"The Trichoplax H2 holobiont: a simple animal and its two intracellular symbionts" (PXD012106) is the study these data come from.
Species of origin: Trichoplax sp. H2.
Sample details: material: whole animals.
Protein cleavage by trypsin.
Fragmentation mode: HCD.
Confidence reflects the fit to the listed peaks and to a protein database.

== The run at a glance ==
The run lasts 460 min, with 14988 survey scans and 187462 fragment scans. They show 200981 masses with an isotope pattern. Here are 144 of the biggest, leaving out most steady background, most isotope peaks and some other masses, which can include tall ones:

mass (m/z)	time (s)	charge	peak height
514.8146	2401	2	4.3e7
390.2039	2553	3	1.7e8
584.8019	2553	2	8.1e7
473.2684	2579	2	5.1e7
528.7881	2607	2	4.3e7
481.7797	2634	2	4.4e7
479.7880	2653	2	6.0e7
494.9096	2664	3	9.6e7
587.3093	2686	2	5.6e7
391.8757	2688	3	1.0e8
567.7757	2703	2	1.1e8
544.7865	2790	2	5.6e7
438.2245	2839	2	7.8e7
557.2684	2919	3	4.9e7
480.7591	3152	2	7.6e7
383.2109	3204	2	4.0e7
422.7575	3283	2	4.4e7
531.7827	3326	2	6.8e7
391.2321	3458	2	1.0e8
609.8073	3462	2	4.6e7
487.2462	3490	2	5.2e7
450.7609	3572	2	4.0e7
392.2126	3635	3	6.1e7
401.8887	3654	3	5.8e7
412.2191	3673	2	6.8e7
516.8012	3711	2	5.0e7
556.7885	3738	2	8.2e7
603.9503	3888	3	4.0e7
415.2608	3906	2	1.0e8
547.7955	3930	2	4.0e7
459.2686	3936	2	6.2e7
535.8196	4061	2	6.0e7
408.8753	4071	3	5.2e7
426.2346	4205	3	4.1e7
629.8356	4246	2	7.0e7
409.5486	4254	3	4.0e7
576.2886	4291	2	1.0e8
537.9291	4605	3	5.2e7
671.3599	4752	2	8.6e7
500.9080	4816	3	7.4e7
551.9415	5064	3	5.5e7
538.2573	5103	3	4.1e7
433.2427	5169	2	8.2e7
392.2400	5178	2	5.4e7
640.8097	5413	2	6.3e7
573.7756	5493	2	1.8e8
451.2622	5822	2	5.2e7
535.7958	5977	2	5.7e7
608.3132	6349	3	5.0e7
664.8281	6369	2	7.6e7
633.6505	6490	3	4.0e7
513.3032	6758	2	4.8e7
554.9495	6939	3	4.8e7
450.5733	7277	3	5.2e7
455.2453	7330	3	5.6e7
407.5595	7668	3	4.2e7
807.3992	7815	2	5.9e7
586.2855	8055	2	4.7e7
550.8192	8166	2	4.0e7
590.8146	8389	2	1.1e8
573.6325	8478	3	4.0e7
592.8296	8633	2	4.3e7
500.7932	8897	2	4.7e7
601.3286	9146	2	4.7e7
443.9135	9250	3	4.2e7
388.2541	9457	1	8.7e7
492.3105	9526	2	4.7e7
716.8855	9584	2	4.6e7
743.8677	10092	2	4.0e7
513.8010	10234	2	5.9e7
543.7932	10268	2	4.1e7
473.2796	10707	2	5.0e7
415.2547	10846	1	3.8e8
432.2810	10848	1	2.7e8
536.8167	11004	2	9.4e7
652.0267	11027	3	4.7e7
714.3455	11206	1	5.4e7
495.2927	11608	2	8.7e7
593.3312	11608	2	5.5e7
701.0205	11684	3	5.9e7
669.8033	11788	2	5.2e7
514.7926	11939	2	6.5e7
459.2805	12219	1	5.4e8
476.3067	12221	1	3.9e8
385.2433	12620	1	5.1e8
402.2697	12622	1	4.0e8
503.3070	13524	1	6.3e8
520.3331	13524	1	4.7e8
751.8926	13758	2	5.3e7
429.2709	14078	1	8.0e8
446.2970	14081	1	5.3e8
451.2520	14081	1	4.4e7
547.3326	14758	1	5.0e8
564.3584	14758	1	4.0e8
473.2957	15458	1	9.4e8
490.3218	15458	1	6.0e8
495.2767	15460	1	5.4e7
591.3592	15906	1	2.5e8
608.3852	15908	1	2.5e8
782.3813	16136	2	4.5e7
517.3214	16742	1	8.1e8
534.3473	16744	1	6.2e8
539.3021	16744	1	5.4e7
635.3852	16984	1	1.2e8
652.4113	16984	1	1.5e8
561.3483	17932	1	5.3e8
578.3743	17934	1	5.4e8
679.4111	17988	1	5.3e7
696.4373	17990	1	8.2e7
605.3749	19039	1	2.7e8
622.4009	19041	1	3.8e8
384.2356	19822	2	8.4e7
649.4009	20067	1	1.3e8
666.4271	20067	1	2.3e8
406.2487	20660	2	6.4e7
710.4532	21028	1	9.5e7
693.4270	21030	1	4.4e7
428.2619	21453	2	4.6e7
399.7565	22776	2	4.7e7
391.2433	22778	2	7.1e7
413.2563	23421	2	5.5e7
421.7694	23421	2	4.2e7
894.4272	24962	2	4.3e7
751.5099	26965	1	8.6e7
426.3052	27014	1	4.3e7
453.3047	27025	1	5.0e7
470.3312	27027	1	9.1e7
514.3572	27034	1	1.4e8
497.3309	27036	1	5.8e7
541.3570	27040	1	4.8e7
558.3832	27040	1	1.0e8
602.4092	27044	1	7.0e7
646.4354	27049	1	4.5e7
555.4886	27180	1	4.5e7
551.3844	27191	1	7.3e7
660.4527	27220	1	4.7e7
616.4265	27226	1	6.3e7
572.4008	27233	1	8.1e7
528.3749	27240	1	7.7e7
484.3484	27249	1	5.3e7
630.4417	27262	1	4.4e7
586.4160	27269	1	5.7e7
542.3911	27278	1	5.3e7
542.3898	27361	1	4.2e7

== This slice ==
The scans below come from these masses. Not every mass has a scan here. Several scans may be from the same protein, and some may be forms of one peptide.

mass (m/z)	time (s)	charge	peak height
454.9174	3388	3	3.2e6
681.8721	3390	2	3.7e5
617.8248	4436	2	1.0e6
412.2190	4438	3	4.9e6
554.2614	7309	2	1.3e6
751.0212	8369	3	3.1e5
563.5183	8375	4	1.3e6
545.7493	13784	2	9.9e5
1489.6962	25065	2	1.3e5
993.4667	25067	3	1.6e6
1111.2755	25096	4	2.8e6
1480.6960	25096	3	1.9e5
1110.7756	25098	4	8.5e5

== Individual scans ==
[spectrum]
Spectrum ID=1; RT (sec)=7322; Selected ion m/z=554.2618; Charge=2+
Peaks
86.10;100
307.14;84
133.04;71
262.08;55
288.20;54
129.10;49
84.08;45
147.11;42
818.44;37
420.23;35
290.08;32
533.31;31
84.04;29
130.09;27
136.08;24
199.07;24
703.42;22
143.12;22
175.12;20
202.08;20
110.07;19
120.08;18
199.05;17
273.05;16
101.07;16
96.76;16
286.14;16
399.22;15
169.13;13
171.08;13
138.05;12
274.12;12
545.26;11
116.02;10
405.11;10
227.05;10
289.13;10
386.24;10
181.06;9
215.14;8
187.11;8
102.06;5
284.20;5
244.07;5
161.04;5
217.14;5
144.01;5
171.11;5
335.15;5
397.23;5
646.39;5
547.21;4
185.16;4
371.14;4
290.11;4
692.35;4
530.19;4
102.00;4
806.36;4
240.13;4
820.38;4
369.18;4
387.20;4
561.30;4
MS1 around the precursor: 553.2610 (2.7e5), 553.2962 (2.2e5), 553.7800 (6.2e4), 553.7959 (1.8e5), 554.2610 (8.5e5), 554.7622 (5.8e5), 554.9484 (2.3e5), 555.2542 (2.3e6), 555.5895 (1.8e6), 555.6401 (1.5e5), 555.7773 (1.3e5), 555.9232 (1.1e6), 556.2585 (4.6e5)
What it could be:
1. C(cam)EDGILLC(cam)K	0.99
Source protein: Fimbrin (TRIADDRAFT_59479, B3S5U5, Trichoplax adhaerens)
Annotated peaks: y1 at 147.11, y2 at 307.14, y3 at 420.23, y4 at 533.31, y5 at 646.39, y6 at 703.42, y7 at 818.44, b2 at 290.08, b3 at 405.11, y1-H2O at 129.10, y1-NH3 at 130.09, y2-H2O at 289.13, y2-NH3 at 290.11, a1 at 133.04, a2 at 262.08, p-H2O^2 at 545.26, int. GI-CO at 143.12, int. GI at 171.11, int. LC(cam) at 274.12, int. GIL at 284.20, int. DGI at 286.14, int. DGIL at 399.22, imm E-H2O at 84.04, imm K-NH3 at 84.08, imm L/I at 86.10, imm E at 102.06

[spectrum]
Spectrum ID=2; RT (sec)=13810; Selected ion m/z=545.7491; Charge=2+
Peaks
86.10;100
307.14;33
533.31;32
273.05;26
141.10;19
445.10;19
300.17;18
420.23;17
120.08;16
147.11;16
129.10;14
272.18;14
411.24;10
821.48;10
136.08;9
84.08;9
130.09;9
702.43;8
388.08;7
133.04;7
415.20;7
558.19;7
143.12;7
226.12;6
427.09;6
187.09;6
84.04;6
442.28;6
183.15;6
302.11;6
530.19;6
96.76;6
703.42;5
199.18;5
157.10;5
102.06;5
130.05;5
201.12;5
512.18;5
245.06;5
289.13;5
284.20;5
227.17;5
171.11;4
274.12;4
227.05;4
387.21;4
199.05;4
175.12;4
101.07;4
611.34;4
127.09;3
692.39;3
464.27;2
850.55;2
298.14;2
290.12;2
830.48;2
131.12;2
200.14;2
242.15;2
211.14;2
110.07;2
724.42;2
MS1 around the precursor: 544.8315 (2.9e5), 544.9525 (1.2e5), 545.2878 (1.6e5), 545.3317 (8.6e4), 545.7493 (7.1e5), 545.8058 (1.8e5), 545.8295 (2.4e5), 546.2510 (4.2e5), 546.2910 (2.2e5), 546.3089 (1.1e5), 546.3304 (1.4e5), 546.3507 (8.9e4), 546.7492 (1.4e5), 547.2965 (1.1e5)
Relative to scan 1, this peptide measures about 17.03 Da lighter. Shared peaks include scan 1's y1, y2, y3, y4 and y6. Shifted by that mass: scan 1's b2 to 273.05, b3 to 388.08.
What it could be:
1. C(pyrocam)EDGILLC(cam)K	0.75
Source protein: Fimbrin (TRIADDRAFT_59479, B3S5U5, Trichoplax adhaerens), if the peptide is right
Annotated peaks: y1 at 147.11, y2 at 307.14, y3 at 420.23, y4 at 533.31, y6 at 703.42, b2 at 273.05, b3 at 388.08, b4 at 445.10, b5 at 558.19, y1-H2O at 129.10, y1-NH3 at 130.09, y2-H2O at 289.13, y2-NH3 at 290.12, b4-H2O at 427.09, a2 at 245.06, a5 at 530.19, int. GI-CO at 143.12, int. GI at 171.11, int. IL-CO at 199.18, int. IL at 227.17, int. LC(cam) at 274.12, int. GIL at 284.20, int. LLC(cam) at 387.21, imm E-H2O at 84.04, imm K-NH3 at 84.08, imm L/I at 86.10, imm E at 102.06, imm C(cam) at 133.04

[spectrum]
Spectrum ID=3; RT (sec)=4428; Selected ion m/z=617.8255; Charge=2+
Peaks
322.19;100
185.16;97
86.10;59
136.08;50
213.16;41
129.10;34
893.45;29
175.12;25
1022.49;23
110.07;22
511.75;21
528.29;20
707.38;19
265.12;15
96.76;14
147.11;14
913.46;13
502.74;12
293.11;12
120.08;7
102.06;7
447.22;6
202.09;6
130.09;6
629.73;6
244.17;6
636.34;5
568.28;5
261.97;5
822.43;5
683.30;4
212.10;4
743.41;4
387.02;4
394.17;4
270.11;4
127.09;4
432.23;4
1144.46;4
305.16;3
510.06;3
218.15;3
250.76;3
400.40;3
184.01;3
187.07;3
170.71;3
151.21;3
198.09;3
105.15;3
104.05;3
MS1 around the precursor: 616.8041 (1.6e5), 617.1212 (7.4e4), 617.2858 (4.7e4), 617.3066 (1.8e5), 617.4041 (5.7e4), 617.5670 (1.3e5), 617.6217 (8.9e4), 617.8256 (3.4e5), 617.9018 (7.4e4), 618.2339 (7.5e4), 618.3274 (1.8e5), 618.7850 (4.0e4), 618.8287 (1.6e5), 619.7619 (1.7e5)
What it could be:
1. VLEGEAAKDFR	0.99
Source protein: Fimbrin (TRIADDRAFT_59479, B3S5U5, Trichoplax adhaerens)
Annotated peaks: y1 at 175.12, y2 at 322.19, y5 at 636.34, y6 at 707.38, y8 at 893.45, y8^2 at 447.22, y9 at 1022.49, y9^2 at 511.75, y10^2 at 568.28, b2 at 213.16, b9 at 913.46, y2-NH3 at 305.16, y9-H2O^2 at 502.74, a2 at 185.16, int. EG at 187.07, imm L/I at 86.10, imm E at 102.06, imm F at 120.08

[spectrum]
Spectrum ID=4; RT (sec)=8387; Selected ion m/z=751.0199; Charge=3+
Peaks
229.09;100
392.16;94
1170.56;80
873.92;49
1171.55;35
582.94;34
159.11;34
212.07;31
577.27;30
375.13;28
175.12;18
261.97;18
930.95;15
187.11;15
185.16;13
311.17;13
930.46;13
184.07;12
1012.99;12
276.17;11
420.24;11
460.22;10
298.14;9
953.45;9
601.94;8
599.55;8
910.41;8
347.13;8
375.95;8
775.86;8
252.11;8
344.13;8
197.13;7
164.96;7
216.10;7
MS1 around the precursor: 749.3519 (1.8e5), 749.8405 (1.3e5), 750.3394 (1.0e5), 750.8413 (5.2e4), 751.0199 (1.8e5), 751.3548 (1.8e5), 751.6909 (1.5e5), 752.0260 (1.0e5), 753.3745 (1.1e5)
What it could be:
1. NNYLPVNHEPENHELFER	0.90
Source protein: Fimbrin (TRIADDRAFT_59479, B3S5U5, Trichoplax adhaerens)
Annotated peaks: y1 at 175.12, y9 at 1170.56, y12^2 at 775.86, y14^2 at 873.92, y15^2 at 930.46, b2 at 229.09, b3 at 392.16, y9-NH3^2 at 577.27, b2-NH3 at 212.07, b3-NH3 at 375.13, int. PV at 197.13, int. NH at 252.11, int. PVN at 311.17

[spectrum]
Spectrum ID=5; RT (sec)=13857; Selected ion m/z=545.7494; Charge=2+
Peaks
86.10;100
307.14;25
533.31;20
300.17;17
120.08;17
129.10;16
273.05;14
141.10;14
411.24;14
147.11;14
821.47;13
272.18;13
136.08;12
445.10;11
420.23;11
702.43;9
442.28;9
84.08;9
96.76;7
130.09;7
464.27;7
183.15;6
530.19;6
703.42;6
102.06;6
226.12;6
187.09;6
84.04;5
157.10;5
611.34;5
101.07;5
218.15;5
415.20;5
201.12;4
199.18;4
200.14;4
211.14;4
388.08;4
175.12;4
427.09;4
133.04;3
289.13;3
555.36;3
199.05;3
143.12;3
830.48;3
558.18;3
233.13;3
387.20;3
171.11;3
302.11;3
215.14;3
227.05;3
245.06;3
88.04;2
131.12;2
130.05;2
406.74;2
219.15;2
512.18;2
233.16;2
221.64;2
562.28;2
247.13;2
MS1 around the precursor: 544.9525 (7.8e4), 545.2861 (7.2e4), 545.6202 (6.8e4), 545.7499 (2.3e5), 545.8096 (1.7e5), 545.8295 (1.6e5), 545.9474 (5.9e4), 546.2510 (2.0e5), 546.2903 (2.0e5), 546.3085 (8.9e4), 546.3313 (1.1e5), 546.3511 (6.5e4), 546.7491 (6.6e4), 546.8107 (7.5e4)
Relative to scan 1, this peptide measures about 17.02 Da lighter. Shared peaks include scan 1's y1, y2, y3, y4 and y6. Shifted by that mass: that scan's b2 to 273.05, b3 to 388.08.
What it could be:
1. C(pyrocam)EDGILLC(cam)K	0.75
Source protein: Fimbrin (TRIADDRAFT_59479, B3S5U5, Trichoplax adhaerens), if the peptide is right
Annotated peaks: y1 at 147.11, y2 at 307.14, y3 at 420.23, y4 at 533.31, y6 at 703.42, b2 at 273.05, b3 at 388.08, b4 at 445.10, b5 at 558.18, y1-H2O at 129.10, y1-NH3 at 130.09, y2-H2O at 289.13, b4-H2O at 427.09, a2 at 245.06, a5 at 530.19, int. GI-CO at 143.12, int. GI at 171.11, imm E-H2O at 84.04, imm K-NH3 at 84.08, imm L/I at 86.10, imm D at 88.04, imm E at 102.06, imm C(cam) at 133.04

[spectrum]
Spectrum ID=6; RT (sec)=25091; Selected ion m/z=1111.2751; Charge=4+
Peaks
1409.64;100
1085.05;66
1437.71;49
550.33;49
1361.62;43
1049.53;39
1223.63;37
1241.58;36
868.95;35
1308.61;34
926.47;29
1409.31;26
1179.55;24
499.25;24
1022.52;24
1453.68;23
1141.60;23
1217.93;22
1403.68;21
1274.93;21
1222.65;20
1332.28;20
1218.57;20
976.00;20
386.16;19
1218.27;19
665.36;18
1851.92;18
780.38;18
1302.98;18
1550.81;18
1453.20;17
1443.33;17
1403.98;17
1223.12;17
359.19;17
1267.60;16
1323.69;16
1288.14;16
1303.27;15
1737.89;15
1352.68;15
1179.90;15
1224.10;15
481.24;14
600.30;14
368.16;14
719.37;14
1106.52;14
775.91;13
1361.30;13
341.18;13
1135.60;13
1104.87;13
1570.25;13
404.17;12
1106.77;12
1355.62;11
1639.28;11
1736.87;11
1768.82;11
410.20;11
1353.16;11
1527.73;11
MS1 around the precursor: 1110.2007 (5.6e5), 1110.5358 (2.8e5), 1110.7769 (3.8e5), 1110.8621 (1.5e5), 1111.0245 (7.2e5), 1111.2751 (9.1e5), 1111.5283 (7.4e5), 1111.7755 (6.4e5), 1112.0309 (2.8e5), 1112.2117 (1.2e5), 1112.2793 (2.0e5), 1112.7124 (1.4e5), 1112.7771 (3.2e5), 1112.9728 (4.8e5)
What it could be:
1. LTGSSATTADGTTHSFSDEEYIAFVDWINTSLNKDDYLVR via the M+2 peak	0.99
Source protein: Fimbrin (TRIADDRAFT_59479, B3S5U5, Trichoplax adhaerens)
Annotated peaks: y4 at 550.33, y5 at 665.36, y6 at 780.38, y8 at 1022.52, y9 at 1135.60, y10 at 1222.65, y11 at 1323.69, y12 at 1437.71, y13 at 1550.81, y13^2 at 775.91, y14 at 1736.87, y14^2 at 868.95, y15 at 1851.92, y15^2 at 926.47, y16^2 at 976.00, y17^2 at 1049.53, y18^2 at 1085.05, y19^2 at 1141.60, y20^2 at 1223.12, y24^2 at 1453.20, y26^2 at 1570.25, y33^3 at 1274.93, y34^3 at 1308.61, y35^3 at 1332.28, y36^3 at 1361.30, y38^3 at 1409.31, b4 at 359.19, b8 at 719.37, b4-H2O at 341.18, b6-H2O at 499.25, b7-H2O at 600.30, p-NH3^4 at 1106.52, p-NH3^4 M+1 at 1106.77, y20^2 M+1 at 1223.63, y36^3 M+1 at 1361.62, y38^3 M+1 at 1409.64

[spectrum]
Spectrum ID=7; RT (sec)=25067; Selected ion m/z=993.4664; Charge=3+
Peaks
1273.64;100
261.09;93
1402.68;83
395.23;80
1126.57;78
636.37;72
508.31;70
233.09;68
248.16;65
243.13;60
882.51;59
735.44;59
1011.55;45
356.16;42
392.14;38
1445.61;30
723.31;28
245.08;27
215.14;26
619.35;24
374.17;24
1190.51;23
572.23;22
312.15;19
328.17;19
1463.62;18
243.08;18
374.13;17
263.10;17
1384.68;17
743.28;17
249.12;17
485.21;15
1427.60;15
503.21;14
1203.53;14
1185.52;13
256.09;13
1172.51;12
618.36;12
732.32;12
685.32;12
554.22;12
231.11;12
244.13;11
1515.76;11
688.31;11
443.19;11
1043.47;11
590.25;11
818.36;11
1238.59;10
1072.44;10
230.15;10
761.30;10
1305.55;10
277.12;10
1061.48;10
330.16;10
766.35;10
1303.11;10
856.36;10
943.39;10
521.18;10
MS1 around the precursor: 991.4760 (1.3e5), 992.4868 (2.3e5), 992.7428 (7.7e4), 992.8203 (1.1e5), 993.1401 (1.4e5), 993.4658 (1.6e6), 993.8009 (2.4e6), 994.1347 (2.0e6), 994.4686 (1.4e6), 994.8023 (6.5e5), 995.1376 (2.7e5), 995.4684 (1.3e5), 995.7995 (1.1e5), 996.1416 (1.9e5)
What it could be:
1. EMIESIDKDEN(deam)GTIEFDEFVQLFTK	0.98
Source protein: Fimbrin (TRIADDRAFT_59479, B3S5U5, Trichoplax adhaerens)
Annotated peaks: y2 at 248.16, y3 at 395.23, y4 at 508.31, y5 at 636.37, y6 at 735.44, y7 at 882.51, y8 at 1011.55, y9 at 1126.57, y10 at 1273.64, y11 at 1402.68, y12 at 1515.76, y21^2 at 1238.59, y22^2 at 1303.11, b2 at 261.09, b3 at 374.17, b4 at 503.21, b5 at 590.25, b7 at 818.36, b9 at 1061.48, b10 at 1190.51, b11 at 1305.55, b13 at 1463.62, y2-H2O at 230.15, y5-H2O at 618.36, y11-H2O at 1384.68, b2-H2O at 243.08, b3-H2O at 356.16, b4-H2O at 485.21, b5-H2O at 572.23, b6-H2O at 685.32, b9-H2O at 1043.47, b10-H2O at 1172.51, b13-H2O at 1445.61, b13-H2O^2 at 723.31, a2 at 233.09, int. TI at 215.14, int. FT-H2O at 231.11, int. IE at 243.13, int. DK at 244.13, int. DE at 245.08, int. FT at 249.12, int. FD at 263.10, int. EF at 277.12, int. IES-H2O at 312.15, int. IES at 330.16, int. EFD-H2O at 374.13, int. EFD at 392.14, int. EFDE at 521.18

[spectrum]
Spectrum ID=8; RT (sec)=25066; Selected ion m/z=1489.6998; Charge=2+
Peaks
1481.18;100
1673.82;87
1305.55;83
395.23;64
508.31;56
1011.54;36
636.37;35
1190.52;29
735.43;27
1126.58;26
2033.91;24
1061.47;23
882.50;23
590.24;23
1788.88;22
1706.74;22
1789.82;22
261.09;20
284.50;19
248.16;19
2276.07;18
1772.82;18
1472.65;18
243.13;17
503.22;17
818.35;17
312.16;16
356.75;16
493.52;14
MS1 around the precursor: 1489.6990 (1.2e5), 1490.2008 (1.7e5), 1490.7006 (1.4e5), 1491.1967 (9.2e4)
The same neutral mass as scan 7, at another charge and at about the same time. Recurring here: scan 7's y2, y3, y4, y5, y6, y7, y8 and y9.
What it could be:
1. EMIESIDKDEN(deam)GTIEFDEFVQLFTK	0.98
Source protein: Fimbrin (TRIADDRAFT_59479, B3S5U5, Trichoplax adhaerens)
Annotated peaks: y2 at 248.16, y3 at 395.23, y4 at 508.31, y5 at 636.37, y6 at 735.43, y7 at 882.50, y8 at 1011.54, y9 at 1126.58, y14 at 1673.82, y15 at 1788.88, y19 at 2276.07, b2 at 261.09, b4 at 503.22, b5 at 590.24, b7 at 818.35, b9 at 1061.47, b10 at 1190.52, b11 at 1305.55, p-NH3^2 at 1481.18, int. IE at 243.13

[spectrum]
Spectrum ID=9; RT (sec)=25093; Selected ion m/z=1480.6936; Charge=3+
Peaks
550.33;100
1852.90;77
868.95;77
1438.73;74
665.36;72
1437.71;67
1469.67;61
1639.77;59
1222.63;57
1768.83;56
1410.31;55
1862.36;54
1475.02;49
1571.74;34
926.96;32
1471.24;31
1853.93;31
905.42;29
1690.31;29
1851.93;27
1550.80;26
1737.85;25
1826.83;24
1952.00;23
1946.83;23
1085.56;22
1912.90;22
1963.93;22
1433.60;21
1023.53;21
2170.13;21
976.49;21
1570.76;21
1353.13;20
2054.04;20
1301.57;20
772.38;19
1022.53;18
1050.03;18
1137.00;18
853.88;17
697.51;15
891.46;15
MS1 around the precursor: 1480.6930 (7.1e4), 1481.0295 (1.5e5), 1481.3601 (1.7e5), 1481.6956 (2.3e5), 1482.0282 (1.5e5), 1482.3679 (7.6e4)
What it could be:
1. LTGSSATTADGTTHSFSDEEYIAFVDWINTSLNKDDYLVR	0.90
Source protein: Fimbrin (TRIADDRAFT_59479, B3S5U5, Trichoplax adhaerens)
Annotated peaks: y4 at 550.33, y5 at 665.36, y8 at 1022.53, y10 at 1222.63, y12 at 1437.71, y13 at 1550.80, y14^2 at 868.95, y15 at 1851.93, b10 at 905.42, b14 at 1301.57, y7-NH3 at 891.46, b9-H2O at 772.38, p-NH3^3 at 1475.02, y8 M+1 at 1023.53

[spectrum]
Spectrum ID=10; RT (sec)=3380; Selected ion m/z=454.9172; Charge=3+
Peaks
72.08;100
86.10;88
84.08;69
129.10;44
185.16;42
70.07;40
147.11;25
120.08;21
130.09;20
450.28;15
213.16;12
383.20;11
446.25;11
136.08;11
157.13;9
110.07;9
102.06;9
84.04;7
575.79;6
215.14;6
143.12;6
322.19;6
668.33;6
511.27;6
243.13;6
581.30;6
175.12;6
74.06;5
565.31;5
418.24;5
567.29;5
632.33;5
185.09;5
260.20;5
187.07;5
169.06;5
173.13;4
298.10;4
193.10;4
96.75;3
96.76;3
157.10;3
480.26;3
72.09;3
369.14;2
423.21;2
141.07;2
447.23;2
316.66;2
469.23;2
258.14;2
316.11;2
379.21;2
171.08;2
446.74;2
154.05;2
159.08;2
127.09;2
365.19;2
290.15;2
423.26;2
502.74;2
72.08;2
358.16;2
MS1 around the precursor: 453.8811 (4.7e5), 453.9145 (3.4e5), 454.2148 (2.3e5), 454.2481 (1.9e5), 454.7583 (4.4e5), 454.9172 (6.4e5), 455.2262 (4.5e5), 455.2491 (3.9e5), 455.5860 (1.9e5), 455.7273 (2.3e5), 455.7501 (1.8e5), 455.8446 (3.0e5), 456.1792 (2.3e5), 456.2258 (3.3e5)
Compared with scan 3, this peptide measures about 128.09 Da heavier. Shared peaks include that scan's b2. Moved by the same mass, divided by the ion's charge: that scan's y2 to 450.28 (y3 here), y8^2 to 511.27 (y9^2 here), y9^2 to 575.79 (y10^2 here), y10^2 to 632.33 (y11^2 here).
What it could be:
1. VLEGEAAKDFRK	0.99
Source protein: Fimbrin (TRIADDRAFT_59479, B3S5U5, Trichoplax adhaerens)
Annotated peaks: y1 at 147.11, y1^2 at 74.06, y3 at 450.28, y4 at 565.31, y7^2 at 418.24, y9^2 at 511.27, y10^2 at 575.79, y11^2 at 632.33, b2 at 213.16, y1-H2O at 129.10, y1-NH3 at 130.09, y10-NH3^2 at 567.29, b6-H2O at 581.30, a2 at 185.16, int. EG-CO at 159.08, int. EG-H2O at 169.06, int. EG at 187.07, int. LE-CO at 215.14, int. LE at 243.13, int. EGE-H2O at 298.10, int. EGE at 316.11, imm V at 72.08, imm E-H2O at 84.04, imm K-NH3 at 84.08, imm L/I at 86.10, imm E at 102.06, imm F at 120.08

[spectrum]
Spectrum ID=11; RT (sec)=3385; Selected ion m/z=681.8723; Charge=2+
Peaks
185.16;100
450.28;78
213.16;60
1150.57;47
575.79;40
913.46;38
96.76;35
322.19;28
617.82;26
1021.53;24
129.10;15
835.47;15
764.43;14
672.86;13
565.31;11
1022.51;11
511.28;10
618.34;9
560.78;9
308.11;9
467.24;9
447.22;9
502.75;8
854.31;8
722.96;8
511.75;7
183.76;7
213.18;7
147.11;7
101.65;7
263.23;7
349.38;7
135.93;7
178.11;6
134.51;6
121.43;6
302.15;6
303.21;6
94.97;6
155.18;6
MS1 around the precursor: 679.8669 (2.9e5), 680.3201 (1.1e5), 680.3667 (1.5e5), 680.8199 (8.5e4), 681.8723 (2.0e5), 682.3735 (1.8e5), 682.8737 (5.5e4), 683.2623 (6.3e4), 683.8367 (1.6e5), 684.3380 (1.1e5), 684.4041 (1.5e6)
The same neutral mass as scan 10, at another charge and at about the same time. The peaks in common include that scan's b2, y1, y3, y4, y9^2 and y10^2.
What it could be:
1. VLEGEAAKDFRK	0.99
Source protein: Fimbrin (TRIADDRAFT_59479, B3S5U5, Trichoplax adhaerens)
Annotated peaks: y1 at 147.11, y2 at 303.21, y3 at 450.28, y4 at 565.31, y6 at 764.43, y7 at 835.47, y9 at 1021.53, y9^2 at 511.28, y10 at 1150.57, y10^2 at 575.79, b2 at 213.16, b9 at 913.46, y1-H2O at 129.10, y9-NH3^2 at 502.75, a2 at 185.16, p-H2O^2 at 672.86

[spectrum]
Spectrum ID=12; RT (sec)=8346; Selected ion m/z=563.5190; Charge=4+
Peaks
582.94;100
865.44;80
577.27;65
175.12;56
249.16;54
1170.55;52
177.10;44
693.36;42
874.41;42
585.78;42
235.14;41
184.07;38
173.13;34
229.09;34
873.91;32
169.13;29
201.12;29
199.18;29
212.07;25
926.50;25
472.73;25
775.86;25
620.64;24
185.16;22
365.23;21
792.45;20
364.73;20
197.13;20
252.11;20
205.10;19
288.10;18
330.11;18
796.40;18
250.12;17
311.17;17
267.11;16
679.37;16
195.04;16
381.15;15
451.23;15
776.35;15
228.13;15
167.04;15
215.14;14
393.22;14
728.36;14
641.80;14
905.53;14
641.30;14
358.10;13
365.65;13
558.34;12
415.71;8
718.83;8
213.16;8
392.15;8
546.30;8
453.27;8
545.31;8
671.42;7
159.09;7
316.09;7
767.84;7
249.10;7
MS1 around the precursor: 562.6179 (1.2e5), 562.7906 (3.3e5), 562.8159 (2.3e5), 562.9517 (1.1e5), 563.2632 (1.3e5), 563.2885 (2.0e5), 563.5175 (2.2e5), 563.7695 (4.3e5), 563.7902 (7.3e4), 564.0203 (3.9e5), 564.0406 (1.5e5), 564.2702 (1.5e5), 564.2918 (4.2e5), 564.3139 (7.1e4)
The same neutral mass as scan 4, at another charge. The peaks in common include that scan's b2, b3, y1, y9, y12^2 and y14^2.
What it could be:
1. NNYLPVNHEPENHELFER	0.99
Source protein: Fimbrin (TRIADDRAFT_59479, B3S5U5, Trichoplax adhaerens)
Annotated peaks: y1 at 175.12, y3 at 451.23, y5 at 693.36, y6^2 at 415.71, y7^2 at 472.73, y9 at 1170.55, y9^2 at 585.78, y11^2 at 718.83, y12^2 at 775.86, y14^2 at 873.91, y14^3 at 582.94, y15^3 at 620.64, b2 at 229.09, b3 at 392.15, y4-H2O at 546.30, y9-NH3^2 at 577.27, y10-H2O^2 at 641.30, b2-NH3 at 212.07, int. PVN at 311.17, int. NHE at 381.15, y10-H2O^2 M+1 at 641.80, y14^2 M+1 at 874.41

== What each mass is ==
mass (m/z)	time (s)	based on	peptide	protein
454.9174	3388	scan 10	VLEGEAAKDFRK	Fimbrin (B3S5U5)
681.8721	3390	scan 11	VLEGEAAKDFRK	Fimbrin (B3S5U5)
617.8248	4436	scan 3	VLEGEAAKDFR	Fimbrin (B3S5U5)
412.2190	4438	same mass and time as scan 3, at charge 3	VLEGEAAKDFR	Fimbrin (B3S5U5)
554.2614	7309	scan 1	C(cam)EDGILLC(cam)K	Fimbrin (B3S5U5)
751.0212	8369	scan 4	NNYLPVNHEPENHELFER	Fimbrin (B3S5U5)
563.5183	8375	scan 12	NNYLPVNHEPENHELFER	Fimbrin (B3S5U5)
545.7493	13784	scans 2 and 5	C(pyrocam)EDGILLC(cam)K (uncertain)	Fimbrin (B3S5U5), if the peptide is right
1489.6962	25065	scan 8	EMIESIDKDEN(deam)GTIEFDEFVQLFTK	Fimbrin (B3S5U5)
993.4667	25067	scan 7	EMIESIDKDEN(deam)GTIEFDEFVQLFTK	Fimbrin (B3S5U5)
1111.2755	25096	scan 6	LTGSSATTADGTTHSFSDEEYIAFVDWINTSLNKDDYLVR via the M+2 peak	Fimbrin (B3S5U5)
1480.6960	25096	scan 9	LTGSSATTADGTTHSFSDEEYIAFVDWINTSLNKDDYLVR	Fimbrin (B3S5U5)
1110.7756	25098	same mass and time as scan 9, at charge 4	LTGSSATTADGTTHSFSDEEYIAFVDWINTSLNKDDYLVR	Fimbrin (B3S5U5)

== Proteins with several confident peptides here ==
- Scans 1, 3, 4, 6, 7, 8, 9, 10, 11 and 12: 6 peptides of Fimbrin (TRIADDRAFT_59479, B3S5U5, Trichoplax adhaerens). These scans cover residues 53-89 and 100-166 of its 645 residues. Scans 2 and 5 may belong here too.